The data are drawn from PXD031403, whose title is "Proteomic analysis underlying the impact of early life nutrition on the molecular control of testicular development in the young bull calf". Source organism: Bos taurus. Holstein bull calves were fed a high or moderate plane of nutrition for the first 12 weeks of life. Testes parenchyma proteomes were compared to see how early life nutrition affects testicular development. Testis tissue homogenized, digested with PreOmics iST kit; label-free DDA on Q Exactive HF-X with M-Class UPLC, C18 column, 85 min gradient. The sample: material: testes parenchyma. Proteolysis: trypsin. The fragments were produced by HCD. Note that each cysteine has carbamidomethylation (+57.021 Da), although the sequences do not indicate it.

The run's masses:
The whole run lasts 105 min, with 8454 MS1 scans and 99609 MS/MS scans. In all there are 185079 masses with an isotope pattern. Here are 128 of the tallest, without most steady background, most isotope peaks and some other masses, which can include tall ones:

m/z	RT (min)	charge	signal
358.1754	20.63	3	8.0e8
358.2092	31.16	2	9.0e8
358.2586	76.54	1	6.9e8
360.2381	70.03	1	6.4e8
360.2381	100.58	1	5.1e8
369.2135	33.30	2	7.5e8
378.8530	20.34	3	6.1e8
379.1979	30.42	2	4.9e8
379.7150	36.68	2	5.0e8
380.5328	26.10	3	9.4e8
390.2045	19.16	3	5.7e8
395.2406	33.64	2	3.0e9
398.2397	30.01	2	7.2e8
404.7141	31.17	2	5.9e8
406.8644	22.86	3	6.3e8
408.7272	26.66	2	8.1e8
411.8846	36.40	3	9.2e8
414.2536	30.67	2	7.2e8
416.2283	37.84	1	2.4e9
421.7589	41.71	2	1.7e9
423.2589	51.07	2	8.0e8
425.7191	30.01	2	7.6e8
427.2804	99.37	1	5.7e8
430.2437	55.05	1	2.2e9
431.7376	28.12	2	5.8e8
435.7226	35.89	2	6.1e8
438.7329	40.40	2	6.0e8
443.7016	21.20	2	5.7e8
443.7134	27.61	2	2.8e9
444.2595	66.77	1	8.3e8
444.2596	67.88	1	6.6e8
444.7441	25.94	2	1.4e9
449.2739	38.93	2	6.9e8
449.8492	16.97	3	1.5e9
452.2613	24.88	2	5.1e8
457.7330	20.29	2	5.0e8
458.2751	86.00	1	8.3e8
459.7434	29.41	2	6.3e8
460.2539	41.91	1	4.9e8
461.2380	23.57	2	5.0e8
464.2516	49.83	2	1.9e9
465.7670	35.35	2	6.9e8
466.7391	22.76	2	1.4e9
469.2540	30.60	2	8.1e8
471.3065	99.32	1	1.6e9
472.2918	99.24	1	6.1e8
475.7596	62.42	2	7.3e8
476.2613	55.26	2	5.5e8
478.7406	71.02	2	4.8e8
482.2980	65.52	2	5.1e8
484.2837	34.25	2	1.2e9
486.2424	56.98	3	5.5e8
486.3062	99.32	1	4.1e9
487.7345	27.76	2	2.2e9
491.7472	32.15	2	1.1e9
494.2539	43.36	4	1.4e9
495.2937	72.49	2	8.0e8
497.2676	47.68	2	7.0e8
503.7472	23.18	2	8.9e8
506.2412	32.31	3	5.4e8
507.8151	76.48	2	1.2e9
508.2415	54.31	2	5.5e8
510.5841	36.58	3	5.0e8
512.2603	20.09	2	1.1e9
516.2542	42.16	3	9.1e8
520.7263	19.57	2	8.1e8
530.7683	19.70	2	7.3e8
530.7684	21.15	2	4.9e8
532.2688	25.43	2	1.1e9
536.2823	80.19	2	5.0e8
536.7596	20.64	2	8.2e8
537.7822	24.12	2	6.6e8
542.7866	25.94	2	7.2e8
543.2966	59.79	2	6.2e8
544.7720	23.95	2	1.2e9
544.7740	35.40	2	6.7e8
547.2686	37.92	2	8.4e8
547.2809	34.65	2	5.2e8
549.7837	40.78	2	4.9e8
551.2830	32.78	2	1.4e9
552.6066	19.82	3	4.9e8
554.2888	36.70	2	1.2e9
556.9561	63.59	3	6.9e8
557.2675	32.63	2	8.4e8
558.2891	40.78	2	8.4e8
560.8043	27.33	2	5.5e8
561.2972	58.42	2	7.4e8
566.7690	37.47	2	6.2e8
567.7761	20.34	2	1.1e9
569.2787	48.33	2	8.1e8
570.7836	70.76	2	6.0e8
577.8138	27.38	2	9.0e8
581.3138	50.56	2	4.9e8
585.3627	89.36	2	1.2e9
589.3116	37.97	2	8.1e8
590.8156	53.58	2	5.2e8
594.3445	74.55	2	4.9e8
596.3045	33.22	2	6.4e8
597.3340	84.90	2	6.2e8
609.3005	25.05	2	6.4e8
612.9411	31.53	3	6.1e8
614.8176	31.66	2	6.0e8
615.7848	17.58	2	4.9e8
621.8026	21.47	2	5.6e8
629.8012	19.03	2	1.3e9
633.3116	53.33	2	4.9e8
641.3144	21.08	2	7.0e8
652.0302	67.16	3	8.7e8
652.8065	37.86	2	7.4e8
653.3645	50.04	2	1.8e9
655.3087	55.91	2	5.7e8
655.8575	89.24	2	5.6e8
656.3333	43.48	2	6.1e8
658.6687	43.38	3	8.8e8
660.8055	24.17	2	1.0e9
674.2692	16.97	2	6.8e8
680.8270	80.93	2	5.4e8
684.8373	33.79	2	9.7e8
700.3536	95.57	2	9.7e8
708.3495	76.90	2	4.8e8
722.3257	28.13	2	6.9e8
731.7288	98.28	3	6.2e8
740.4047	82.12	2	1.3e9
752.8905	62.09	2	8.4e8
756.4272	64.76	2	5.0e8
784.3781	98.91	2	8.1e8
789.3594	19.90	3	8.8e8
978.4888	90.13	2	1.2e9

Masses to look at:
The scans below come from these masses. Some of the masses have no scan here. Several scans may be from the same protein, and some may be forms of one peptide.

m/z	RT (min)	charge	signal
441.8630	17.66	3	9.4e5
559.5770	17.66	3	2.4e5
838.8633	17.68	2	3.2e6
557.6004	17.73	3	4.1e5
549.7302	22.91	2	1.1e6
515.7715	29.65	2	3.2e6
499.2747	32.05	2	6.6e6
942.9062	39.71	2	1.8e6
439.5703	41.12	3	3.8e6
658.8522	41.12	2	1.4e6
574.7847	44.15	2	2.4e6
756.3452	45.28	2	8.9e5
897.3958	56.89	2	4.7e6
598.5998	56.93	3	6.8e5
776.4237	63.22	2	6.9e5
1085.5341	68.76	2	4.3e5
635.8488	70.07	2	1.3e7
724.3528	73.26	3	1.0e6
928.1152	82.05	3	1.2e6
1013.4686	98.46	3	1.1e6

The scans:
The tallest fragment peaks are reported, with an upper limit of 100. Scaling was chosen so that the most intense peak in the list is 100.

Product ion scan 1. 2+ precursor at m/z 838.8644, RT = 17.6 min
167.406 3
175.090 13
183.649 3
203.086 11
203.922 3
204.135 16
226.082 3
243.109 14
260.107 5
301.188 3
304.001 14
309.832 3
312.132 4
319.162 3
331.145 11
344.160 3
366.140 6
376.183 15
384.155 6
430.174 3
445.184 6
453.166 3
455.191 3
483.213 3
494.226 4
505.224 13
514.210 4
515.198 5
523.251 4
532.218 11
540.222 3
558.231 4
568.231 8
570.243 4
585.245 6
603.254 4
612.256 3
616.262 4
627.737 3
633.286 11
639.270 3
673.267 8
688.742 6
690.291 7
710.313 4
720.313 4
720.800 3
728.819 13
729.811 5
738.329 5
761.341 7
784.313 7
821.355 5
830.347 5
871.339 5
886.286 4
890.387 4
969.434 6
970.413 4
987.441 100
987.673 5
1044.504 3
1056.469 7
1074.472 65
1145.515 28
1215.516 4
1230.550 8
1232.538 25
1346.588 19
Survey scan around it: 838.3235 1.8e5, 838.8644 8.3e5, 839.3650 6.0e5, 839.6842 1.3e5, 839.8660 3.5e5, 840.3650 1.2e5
Candidate sequences:
1) AMQNSASPEQQEGDGK: 99%
Source protein: Proteasomal ubiquitin receptor ADRM1 (ADRM1, A1L5A6)
Peak identities:
y9: 987.441
y10: 1074.472
y11: 1145.515
y12: 1232.538
y13: 1346.588
y2: 204.135
y4: 376.183
int QN: 243.109
y5: 505.224
a2: 175.090
y14-18^2: 728.819
b2: 203.086
y6: 633.286
b3: 331.145
b5: 532.218
b7-17: 673.267
b7: 690.291
y7: 761.341
y10-18: 1056.469
b6-18: 585.245
y9-18: 969.434
b4: 445.184
int MQ: 260.107
precursor-17^2: 830.347
b5-17: 515.198
b6: 603.254
y6-17: 616.262
y9^2: 494.226
y12-17: 1215.516
y9-17: 970.413
y8: 890.387
b5-18: 514.210
y3: 319.162

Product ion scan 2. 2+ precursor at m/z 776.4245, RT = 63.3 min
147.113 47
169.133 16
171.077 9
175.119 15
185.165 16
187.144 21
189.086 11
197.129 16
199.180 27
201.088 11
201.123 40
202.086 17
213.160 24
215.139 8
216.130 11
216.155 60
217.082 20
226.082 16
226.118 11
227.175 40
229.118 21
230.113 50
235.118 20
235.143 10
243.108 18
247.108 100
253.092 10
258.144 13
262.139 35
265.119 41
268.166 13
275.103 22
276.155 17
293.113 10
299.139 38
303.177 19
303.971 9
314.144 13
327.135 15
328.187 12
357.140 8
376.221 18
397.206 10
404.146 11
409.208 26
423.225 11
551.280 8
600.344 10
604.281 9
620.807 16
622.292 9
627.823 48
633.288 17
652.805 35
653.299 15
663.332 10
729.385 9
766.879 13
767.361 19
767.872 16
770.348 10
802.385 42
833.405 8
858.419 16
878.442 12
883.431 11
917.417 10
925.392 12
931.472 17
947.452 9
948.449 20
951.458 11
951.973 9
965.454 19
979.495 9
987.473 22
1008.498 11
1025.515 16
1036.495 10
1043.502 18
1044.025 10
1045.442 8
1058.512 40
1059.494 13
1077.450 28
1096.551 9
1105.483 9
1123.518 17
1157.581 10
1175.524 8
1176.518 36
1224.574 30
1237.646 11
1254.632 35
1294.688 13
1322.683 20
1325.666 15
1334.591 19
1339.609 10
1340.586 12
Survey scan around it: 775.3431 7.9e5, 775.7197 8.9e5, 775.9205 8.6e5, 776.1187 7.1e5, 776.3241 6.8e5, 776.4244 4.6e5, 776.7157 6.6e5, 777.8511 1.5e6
Candidate sequences:
1) LIAPVAEEETRIPN: 99%
Source protein: L-lactate dehydrogenase B chain (LDHB, Q5E9B1)
Peak identities:
y2: 230.113
y11^2: 627.823
b2: 227.175
y9: 1058.512
y11: 1254.632
a2: 199.180
y8: 987.473
y7: 858.419
y12: 1325.666
y10: 1157.581
y5: 600.344
y12^2: 663.332
y6: 729.385

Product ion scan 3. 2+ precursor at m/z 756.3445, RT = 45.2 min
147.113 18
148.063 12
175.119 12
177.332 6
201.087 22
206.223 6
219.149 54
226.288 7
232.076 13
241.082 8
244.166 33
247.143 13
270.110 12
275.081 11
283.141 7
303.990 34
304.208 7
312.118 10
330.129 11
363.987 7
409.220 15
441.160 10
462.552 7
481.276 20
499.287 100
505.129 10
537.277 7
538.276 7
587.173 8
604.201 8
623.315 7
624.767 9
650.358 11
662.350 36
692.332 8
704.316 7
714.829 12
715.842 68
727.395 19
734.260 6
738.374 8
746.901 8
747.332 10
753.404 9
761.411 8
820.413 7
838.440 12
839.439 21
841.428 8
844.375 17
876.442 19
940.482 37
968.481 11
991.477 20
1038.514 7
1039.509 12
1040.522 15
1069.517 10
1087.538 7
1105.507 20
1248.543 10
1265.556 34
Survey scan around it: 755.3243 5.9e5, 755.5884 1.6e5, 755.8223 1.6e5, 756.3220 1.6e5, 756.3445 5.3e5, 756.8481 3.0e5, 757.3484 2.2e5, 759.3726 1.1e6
Candidate sequences:
1) FVCNDDVYPGTPK: 99%
Source protein: Cation-independent mannose-6-phosphate receptor (IGF2R, P08169)
Peak identities:
y5: 499.287
a2: 219.149
y6: 662.350
y11: 1265.556
y2: 244.166
y9: 991.477
y10: 1105.507
y5-18: 481.276
y8: 876.442
y1: 147.113
b2: 247.143
int DDV: 330.129
int CN: 275.081
y11-17: 1248.543
precursor-18^2: 747.332
y11-17^2: 624.767
y7: 761.411

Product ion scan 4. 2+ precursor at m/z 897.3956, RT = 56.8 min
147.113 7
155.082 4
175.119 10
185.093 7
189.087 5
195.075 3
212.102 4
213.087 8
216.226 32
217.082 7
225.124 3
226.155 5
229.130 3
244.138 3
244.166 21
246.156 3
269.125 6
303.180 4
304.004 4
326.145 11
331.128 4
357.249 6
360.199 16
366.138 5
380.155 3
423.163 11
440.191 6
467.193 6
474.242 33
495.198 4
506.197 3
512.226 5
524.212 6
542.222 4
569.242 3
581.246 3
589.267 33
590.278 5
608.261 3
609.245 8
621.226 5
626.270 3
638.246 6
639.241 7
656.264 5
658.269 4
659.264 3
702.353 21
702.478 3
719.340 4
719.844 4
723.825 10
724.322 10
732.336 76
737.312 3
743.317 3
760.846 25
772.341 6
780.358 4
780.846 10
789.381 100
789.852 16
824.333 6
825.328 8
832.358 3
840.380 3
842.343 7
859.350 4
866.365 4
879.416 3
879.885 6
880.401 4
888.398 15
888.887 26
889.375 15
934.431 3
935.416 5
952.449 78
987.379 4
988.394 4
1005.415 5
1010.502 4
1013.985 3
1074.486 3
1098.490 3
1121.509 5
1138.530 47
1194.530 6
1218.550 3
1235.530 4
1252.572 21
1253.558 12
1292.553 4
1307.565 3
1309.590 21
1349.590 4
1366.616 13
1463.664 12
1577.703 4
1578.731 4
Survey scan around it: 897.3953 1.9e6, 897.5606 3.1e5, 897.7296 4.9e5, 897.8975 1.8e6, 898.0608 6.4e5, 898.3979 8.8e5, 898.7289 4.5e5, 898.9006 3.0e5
Candidate sequences:
1) SEGGPGGNWYSLDNGGAR: 99%
Source protein: Cation-independent mannose-6-phosphate receptor (IGF2R, P08169)
Peak identities:
y8: 789.381
y9: 952.449
y14^2: 732.336
y10: 1138.530
y6: 589.267
y5: 474.242
precursor-17^2: 888.887
y15^2: 760.846
y12: 1309.590
y11: 1252.572
y7: 702.353
y4: 360.199
precursor-18^2: 888.398
y13: 1366.616
y14: 1463.664
int PGGN: 326.145
y14-17^2 iso1: 724.322
y16-17^2: 780.846
y14-17^2: 723.825
y1: 175.119
b8-17: 639.241
b9: 842.343
b2: 217.082
int GGPG: 269.125
b6-18: 467.193
b8-18: 638.246
b9-18: 824.333
b7-18: 524.212
a2: 189.087
b8: 656.264
int PGGNW: 512.226
b10: 1005.415
y10-17: 1121.509
y9-17: 935.416
y11-17: 1235.530
b4: 331.128
int GP: 155.082
y16-18^2: 780.358
b7: 542.222
y12-17: 1292.553
int GGP: 212.102
y3: 303.180
y16: 1577.703
y13-17: 1349.590
y2-17: 229.130
y9-18: 934.431
y2: 246.156

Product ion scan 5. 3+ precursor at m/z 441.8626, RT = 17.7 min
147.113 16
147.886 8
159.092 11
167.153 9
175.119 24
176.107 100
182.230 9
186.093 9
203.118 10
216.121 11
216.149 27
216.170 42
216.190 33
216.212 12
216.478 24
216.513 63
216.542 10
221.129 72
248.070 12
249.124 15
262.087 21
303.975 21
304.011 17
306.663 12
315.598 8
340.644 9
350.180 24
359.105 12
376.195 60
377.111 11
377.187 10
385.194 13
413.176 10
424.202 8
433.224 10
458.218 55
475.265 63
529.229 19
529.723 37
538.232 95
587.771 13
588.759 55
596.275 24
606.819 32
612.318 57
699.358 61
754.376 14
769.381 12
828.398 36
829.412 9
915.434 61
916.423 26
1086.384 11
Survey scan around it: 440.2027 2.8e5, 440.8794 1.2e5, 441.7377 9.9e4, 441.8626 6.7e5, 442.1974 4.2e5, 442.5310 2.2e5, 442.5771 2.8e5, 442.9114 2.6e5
Candidate sequences:
1) FTCSESHVNSR: 99%
Source protein: Cation-independent mannose-6-phosphate receptor (IGF2R, P08169)
Peak identities:
y9^2: 538.232
a2: 221.129
y4: 475.265
y6: 699.358
y8: 915.434
y3: 376.195
y5: 612.318
y10^2: 588.759
y8^2: 458.218
y9-17^2: 529.723
y7: 828.398
y1: 175.119
y6^2: 350.180
int TC: 262.087
y9-18^2: 529.229
b2: 249.124
y5^2: 306.663
int CSE-18: 359.105
int CS: 248.070
int CSE: 377.111

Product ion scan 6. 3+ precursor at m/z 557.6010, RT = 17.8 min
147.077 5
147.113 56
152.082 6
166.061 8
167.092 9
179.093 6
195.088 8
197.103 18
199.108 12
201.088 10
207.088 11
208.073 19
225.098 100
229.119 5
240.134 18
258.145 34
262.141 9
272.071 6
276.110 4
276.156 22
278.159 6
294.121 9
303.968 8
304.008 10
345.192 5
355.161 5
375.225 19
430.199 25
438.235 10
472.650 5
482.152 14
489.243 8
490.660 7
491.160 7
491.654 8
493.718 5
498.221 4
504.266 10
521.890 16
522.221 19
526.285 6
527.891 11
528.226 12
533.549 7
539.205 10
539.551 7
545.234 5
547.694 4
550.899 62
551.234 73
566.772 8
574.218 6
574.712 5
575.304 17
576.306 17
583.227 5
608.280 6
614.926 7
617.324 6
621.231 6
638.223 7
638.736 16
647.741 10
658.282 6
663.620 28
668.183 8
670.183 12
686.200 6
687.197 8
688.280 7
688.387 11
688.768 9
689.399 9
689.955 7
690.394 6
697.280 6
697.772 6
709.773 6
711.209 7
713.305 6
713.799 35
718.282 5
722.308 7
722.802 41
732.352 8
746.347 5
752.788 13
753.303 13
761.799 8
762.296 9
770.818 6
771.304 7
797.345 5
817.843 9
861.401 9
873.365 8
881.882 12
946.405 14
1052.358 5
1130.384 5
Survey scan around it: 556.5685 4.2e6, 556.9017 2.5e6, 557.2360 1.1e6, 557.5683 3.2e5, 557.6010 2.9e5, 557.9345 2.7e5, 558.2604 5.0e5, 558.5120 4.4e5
Candidate sequences:
1) EKPTPEQEDNQVEK: 99%
Source protein: ATP-dependent RNA helicase (DDX24, A6H7B6)
Peak identities:
y9-17^2: 551.234
y1: 147.113
b2: 258.145
y2: 276.156
y3: 375.225
b2-18: 240.134
b4-18: 438.235
y7: 861.401
y6: 732.352
y5: 617.324
y10^2: 608.280
int PEQ: 355.161

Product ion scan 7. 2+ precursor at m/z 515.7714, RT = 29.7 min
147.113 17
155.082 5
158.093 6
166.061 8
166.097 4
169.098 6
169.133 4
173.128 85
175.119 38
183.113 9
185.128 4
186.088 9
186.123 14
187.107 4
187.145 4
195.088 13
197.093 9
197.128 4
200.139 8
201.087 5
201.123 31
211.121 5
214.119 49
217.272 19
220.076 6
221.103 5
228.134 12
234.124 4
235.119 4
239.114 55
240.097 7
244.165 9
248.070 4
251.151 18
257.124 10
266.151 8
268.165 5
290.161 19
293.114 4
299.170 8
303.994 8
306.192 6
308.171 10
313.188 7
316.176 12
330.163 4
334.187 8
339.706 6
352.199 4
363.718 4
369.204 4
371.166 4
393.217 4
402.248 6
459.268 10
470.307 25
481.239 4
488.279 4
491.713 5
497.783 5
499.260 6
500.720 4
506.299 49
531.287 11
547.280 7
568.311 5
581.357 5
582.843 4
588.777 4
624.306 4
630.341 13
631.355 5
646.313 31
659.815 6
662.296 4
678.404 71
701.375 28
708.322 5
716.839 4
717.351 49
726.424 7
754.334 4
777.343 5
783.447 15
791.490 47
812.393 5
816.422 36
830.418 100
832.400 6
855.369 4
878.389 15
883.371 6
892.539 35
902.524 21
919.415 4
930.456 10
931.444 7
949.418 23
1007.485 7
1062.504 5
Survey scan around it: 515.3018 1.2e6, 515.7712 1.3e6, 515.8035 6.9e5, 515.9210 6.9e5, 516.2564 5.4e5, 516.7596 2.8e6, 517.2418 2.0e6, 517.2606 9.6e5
Candidate sequences:
1) TVEACPVVR: 99%
Source protein: Cation-independent mannose-6-phosphate receptor (IGF2R, P08169)
Peak identities:
y7: 830.418
a2: 173.128
y1: 175.119
b2: 201.123
y6: 701.375
y4: 470.307
y5: 630.341
b2-18: 183.113
y1-17: 158.093
b3: 330.163
Another precursor seems to contribute: INAANIATDDERDK, 3+, precursor 515.92. Ions: y1 147.113, b2 228.134, b3 299.170, y4 547.280, y7 878.389, y8 949.418, y9 1062.504

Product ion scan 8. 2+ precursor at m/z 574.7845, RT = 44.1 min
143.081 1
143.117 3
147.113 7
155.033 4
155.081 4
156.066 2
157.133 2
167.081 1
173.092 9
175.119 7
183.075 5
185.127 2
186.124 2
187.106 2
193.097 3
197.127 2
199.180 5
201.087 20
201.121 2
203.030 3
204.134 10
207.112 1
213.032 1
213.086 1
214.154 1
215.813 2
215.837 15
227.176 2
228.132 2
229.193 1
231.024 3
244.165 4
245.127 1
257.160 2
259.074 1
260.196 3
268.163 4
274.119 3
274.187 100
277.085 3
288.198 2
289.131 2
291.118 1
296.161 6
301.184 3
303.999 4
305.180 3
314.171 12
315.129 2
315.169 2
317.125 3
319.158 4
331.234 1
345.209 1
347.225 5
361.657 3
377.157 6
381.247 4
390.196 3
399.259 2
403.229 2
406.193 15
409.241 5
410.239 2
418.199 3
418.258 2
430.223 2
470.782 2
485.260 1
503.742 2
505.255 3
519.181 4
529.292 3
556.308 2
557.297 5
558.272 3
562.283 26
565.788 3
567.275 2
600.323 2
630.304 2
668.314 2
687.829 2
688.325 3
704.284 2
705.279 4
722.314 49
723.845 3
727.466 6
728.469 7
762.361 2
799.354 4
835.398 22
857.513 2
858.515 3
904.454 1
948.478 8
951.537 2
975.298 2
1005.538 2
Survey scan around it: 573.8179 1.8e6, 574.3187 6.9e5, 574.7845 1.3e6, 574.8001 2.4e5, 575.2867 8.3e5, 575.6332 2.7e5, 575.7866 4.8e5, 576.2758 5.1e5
Candidate sequences:
1) EALLCGVSDGK: 99%
Source protein: Cation-independent mannose-6-phosphate receptor (IGF2R, P08169)
Peak identities:
y7: 722.314
y6: 562.283
y8: 835.398
b2: 201.087
y4: 406.193
b3: 314.171
y2: 204.134
a2: 173.092
y9: 948.478
y1: 147.113
b3-18: 296.161
int LL-28: 199.180
b4-18: 409.241
b2-18: 183.075
y3: 319.158
y7^2: 361.657
int CGV: 317.125
y8^2: 418.199
int AL-28: 157.133
int AL: 185.127
int LL: 227.176
y2-18: 186.124
y2-17: 187.106

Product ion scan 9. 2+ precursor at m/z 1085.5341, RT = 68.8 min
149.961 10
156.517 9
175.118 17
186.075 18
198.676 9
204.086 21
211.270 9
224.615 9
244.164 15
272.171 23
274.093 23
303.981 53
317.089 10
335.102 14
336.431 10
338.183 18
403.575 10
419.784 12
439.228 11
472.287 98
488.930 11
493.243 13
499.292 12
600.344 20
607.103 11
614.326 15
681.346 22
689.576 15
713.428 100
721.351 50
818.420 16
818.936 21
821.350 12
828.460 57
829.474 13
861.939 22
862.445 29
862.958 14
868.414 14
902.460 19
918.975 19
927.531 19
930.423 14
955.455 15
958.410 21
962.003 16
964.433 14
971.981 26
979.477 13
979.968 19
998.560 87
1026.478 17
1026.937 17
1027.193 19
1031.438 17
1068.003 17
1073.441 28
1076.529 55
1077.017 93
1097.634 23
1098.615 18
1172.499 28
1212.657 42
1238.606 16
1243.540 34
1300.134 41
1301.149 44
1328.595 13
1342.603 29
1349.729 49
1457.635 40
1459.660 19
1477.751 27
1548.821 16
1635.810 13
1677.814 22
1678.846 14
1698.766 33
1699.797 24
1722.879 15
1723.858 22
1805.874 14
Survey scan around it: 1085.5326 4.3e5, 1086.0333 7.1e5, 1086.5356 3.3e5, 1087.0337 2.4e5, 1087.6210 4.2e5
Candidate sequences:
1) SCSLSSAQHDVAVDLQPLSR: 99%
Source protein: Cation-independent mannose-6-phosphate receptor (IGF2R, P08169)
Peak identities:
y6: 713.428
y4: 472.287
precursor-17^2: 1077.017
y9: 998.560
y7: 828.460
precursor-18^2: 1076.529
y12: 1349.729
y11: 1212.657
b14: 1457.635
b12: 1243.540
b16: 1698.766
b13: 1342.603
y16^2 iso1: 862.445
b10: 1073.441
b11: 1172.499
y13: 1477.751
y10: 1097.634
y16^2: 861.939
b9: 958.410
y5: 600.344
y8: 927.531
y1: 175.118
y15^2: 818.420
y14: 1548.821
y18^2: 962.003
y16: 1722.879
b3: 335.102
b8: 821.350
b3-18: 317.089

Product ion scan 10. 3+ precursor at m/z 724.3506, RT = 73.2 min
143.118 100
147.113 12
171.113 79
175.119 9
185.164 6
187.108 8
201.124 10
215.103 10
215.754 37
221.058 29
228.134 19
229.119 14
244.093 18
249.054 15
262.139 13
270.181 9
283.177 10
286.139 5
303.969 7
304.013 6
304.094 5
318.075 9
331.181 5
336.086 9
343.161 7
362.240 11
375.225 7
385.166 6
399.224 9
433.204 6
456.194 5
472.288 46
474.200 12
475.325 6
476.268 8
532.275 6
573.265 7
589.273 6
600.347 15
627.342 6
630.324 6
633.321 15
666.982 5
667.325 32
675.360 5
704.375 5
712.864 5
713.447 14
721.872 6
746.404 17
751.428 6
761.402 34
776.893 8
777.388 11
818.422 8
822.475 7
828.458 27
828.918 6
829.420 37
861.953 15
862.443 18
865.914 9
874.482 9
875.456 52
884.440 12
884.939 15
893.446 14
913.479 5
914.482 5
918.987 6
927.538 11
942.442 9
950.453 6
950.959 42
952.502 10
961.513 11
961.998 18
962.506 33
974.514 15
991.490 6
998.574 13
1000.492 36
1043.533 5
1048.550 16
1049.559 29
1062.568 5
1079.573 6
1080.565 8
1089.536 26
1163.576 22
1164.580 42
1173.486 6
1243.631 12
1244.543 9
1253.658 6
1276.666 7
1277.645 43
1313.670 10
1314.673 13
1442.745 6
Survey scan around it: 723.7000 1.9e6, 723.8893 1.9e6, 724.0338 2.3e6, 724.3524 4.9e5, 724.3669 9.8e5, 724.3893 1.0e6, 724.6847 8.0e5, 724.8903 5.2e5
Candidate sequences: no peptide assigned

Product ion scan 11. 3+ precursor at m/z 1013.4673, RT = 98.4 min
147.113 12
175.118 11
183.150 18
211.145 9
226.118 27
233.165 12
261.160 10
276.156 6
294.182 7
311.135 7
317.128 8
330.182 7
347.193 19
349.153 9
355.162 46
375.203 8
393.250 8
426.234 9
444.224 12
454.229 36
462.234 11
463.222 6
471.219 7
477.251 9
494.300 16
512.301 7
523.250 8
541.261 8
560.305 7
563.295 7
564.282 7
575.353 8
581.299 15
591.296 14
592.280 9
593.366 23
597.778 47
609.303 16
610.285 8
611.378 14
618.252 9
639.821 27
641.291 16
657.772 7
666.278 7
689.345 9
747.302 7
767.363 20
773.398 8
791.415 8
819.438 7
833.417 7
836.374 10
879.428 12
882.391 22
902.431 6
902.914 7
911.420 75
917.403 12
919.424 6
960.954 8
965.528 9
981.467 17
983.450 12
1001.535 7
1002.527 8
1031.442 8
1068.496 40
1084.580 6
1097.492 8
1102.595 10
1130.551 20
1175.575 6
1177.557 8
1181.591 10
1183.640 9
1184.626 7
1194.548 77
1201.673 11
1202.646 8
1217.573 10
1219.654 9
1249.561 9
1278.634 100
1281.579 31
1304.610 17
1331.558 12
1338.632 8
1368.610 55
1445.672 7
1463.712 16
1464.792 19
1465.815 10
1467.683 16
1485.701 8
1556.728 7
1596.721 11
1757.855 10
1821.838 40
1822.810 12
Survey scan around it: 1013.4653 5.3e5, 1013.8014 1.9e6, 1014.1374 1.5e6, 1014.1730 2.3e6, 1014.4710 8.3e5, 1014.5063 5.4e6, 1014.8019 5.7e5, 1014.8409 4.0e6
Candidate sequences:
1) EAQAAM[Oxidation]EGLNGQDLMGQPISVDWCFVR: 99%
Source protein: RNA-binding protein 8A (RBM8A, Q3ZCE8)
Peak identities:
y10: 1278.634
y8: 1068.496
y10^2: 639.821
y6: 882.391
y5: 767.363
y7: 981.467
y12: 1463.712
y9^2: 591.296
b13: 1331.558
b9: 917.403
y1: 175.118
y9: 1181.591
b6: 618.252
int QPIS: 426.234
b10: 1031.442
int MGQ: 317.128
b7: 747.302
b5: 471.219
y15-18^2: 902.914
b3-18: 311.135
y12-18: 1445.672

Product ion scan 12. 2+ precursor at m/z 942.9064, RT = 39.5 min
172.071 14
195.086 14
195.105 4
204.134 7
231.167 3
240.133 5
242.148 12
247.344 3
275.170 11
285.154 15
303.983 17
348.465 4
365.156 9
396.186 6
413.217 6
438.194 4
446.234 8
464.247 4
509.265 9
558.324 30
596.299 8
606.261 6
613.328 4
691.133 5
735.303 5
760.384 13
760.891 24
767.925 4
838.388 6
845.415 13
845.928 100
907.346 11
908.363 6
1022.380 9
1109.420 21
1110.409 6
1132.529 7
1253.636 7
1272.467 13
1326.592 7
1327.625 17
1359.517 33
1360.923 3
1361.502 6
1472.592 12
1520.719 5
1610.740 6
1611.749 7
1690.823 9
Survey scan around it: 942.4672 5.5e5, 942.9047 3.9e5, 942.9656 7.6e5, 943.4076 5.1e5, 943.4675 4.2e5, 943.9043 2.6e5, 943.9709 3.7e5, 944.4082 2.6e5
Candidate sequences:
1) GNIQLSYSDGDECGGGQK: 99%
Source protein: Cation-independent mannose-6-phosphate receptor (IGF2R, P08169)
Peak identities:
y13: 1359.517
y11: 1109.420
b3: 285.154
b2: 172.071
y12: 1272.467
b8-18: 845.415
y14: 1472.592
y2: 275.170
y9: 907.346
y10: 1022.380
b5-17: 509.265
b6-17: 596.299
y5: 446.234
b4: 413.217
b4-17: 396.186
y6: 606.261
y7: 735.303
b6: 613.328

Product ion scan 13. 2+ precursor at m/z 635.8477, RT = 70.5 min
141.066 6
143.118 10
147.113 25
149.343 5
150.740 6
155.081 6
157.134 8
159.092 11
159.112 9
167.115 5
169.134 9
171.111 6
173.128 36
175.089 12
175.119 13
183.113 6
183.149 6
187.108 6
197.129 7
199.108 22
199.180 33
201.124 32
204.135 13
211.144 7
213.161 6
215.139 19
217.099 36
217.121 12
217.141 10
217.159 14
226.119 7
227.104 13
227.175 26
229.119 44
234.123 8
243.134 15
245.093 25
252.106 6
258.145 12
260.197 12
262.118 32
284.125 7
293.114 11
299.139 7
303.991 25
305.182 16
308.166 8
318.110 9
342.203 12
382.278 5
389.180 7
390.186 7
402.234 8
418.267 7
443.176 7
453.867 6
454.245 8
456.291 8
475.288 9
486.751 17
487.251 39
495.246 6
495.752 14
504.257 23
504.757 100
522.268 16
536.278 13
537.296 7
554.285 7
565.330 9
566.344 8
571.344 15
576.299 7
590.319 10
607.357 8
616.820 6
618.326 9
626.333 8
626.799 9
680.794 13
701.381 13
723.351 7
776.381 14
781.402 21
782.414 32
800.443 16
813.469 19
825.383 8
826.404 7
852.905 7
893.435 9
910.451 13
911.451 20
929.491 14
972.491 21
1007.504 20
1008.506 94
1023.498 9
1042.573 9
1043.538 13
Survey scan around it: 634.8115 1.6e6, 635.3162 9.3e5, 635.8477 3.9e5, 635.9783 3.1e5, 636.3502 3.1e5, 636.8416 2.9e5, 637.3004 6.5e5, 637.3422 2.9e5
Candidate sequences:
1) VELEVTLPGEGK: 99%
Source protein: Protein argonaute-2 (AGO2, Q6QME8)
Peak identities:
b2: 229.119
y5: 487.251
a2: 201.124
y1: 147.113
y8: 800.443
y9: 929.491
y7: 701.381
y2: 204.135
b3: 342.203
y10: 1042.573
y2-17: 187.108
Another precursor seems to contribute: FNPETDFLTGK, 2+, precursor 634.81. Ions: b2 262.118, y3 305.182, y4 418.267, y5 565.330, y8 910.451, y9 1007.504

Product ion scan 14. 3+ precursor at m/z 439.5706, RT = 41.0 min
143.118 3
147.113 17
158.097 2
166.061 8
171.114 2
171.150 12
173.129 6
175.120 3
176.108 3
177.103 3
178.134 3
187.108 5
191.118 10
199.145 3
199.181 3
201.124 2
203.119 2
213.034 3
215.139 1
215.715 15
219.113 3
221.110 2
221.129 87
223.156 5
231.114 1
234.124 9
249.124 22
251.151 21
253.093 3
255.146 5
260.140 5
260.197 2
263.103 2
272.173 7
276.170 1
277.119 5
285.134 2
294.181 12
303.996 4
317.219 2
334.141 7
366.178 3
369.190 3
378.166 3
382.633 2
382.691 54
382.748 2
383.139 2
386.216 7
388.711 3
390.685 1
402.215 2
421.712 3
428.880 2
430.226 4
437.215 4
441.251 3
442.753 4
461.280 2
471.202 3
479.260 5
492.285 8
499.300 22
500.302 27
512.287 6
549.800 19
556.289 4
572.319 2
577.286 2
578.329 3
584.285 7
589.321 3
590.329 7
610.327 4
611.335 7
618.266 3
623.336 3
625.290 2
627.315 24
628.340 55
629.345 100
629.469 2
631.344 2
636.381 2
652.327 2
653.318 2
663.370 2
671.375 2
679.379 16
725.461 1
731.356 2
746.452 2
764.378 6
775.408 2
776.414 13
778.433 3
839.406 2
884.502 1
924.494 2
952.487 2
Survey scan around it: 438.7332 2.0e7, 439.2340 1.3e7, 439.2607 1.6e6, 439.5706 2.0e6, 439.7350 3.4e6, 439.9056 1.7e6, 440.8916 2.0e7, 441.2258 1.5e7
Candidate sequences:
1) AFDVGRPQEGLK: 90%
Source protein: Cation-independent mannose-6-phosphate receptor (IGF2R, P08169)
Peak identities:
y10^2: 549.800
y1: 147.113
a2: 191.118
y9^2: 492.285
b3: 334.141
y8^2: 442.753
y11^2: 623.336
b2: 219.113
y3: 317.219
y2: 260.197
y6: 671.375
b11-17^2: 577.286
y8: 884.502
Another precursor seems to contribute: TFEINPR, 2+, precursor 438.73. Ions: y1 175.120, b2 249.124, y2 272.173, b3 378.166, y3 386.216, y4 499.300, y5 628.340, y6 775.408

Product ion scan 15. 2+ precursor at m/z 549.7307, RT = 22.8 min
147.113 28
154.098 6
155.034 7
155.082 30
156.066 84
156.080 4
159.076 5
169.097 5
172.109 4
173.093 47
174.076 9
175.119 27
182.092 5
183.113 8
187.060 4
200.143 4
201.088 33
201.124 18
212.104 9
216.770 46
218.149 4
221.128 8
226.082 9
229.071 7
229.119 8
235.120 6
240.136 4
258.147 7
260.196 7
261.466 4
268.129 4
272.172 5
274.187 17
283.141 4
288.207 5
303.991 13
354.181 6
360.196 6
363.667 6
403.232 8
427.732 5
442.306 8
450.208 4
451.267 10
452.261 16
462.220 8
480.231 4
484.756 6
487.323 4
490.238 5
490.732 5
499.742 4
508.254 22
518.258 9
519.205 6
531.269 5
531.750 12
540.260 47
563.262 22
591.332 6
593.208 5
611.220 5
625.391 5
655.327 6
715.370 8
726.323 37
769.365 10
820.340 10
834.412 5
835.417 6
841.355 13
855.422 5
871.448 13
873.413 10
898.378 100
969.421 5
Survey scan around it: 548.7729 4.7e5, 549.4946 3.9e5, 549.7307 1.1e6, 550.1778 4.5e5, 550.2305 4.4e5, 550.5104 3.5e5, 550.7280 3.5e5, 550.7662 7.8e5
Candidate sequences:
1) AEGDYCEVR: 99%
Source protein: Cation-independent mannose-6-phosphate receptor (IGF2R, P08169)
Peak identities:
y7: 898.378
a2: 173.093
y5: 726.323
b2: 201.088
y1: 175.119
y4: 563.262
y2: 274.187
y6: 841.355
y3: 403.232
y5^2: 363.667

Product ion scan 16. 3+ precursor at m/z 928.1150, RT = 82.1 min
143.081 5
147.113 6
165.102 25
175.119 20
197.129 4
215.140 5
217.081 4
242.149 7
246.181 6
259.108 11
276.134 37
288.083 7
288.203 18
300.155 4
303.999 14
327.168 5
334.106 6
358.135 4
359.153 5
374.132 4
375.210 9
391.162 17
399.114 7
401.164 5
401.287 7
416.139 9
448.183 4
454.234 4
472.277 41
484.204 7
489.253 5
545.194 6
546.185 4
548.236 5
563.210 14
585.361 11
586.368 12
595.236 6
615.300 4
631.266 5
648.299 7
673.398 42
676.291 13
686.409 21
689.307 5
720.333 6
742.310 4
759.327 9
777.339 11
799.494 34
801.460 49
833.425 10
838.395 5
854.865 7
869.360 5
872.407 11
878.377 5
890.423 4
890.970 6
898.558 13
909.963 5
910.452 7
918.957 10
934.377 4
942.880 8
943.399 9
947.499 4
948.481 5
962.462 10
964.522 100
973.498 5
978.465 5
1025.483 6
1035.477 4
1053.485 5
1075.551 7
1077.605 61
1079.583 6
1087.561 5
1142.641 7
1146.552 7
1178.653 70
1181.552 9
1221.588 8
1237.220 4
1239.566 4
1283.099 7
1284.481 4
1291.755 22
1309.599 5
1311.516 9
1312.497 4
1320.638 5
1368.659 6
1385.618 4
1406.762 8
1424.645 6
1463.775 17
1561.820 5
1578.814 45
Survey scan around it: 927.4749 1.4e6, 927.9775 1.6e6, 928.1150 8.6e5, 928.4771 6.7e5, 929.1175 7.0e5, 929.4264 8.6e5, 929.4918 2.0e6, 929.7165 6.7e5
Candidate sequences:
1) AADTLSALHGDEQDSEDEVLTLPEVK: 99%
Source protein: Cation-independent mannose-6-phosphate receptor (IGF2R, P08169)
Peak identities:
y4: 472.277
y7: 799.494
y6: 686.409
y8: 898.558
y5: 585.361
b12: 1181.552
b18^2: 942.880
y10: 1142.641
y2: 246.181
y1: 147.113
b14: 1424.645
y24^2: 1320.638
b13: 1309.599
b2: 143.081
b17-18^2: 869.360
b4: 359.153
b17^2: 878.377
b18-17^2: 934.377
b5-18: 454.234
Another precursor seems to contribute: FQDGDLTLYQSNAILR, 2+, precursor 927.47. Ions: y1 175.119, b2 276.134, y2 288.203, b3 391.162, y3 401.287, b4 448.183, b5 563.210, y5 586.368, y6 673.398, b6 676.291, b7 777.339, y7 801.460, b8 890.423, y8 964.522, b9 1053.485, y9 1077.605, y10 1178.653, y12 1406.762, y14 1578.814

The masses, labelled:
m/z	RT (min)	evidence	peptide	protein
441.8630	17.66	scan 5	FTCSESHVNSR	IGF2R
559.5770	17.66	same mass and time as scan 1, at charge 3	AMQNSASPEQQEGDGK	ADRM1
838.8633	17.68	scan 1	AMQNSASPEQQEGDGK	ADRM1
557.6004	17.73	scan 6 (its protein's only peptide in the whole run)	EKPTPEQEDNQVEK	DDX24 (rests on one peptide)
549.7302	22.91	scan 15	AEGDYCEVR	IGF2R
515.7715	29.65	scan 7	TVEACPVVR	IGF2R
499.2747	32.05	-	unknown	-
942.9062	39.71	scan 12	GNIQLSYSDGDECGGGQK	IGF2R
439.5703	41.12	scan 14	AFDVGRPQEGLK	IGF2R
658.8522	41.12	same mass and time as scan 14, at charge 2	AFDVGRPQEGLK	IGF2R
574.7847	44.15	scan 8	EALLCGVSDGK	IGF2R
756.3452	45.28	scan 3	FVCNDDVYPGTPK	IGF2R
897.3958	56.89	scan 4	SEGGPGGNWYSLDNGGAR	IGF2R
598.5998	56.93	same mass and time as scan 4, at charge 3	SEGGPGGNWYSLDNGGAR	IGF2R
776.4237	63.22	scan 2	LIAPVAEEETRIPN	LDHB
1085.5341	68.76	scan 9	SCSLSSAQHDVAVDLQPLSR	IGF2R
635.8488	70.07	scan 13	VELEVTLPGEGK	AGO2
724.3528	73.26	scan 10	unknown	-
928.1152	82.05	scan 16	AADTLSALHGDEQDSEDEVLTLPEVK	IGF2R
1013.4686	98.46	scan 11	EAQAAM[Oxidation]EGLNGQDLMGQPISVDWCFVR	RBM8A

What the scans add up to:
- Scans 3, 4, 5, 7, 8, 9, 12, 14, 15 and 16: 10 peptides of Cation-independent mannose-6-phosphate receptor (IGF2R, P08169). These scans cover residues 248-259, 333-352, 480-490, 569-586, 794-811, 1049-1061, 1222-1239, 1483-1493 and 2407-2432 of its 2499 residues.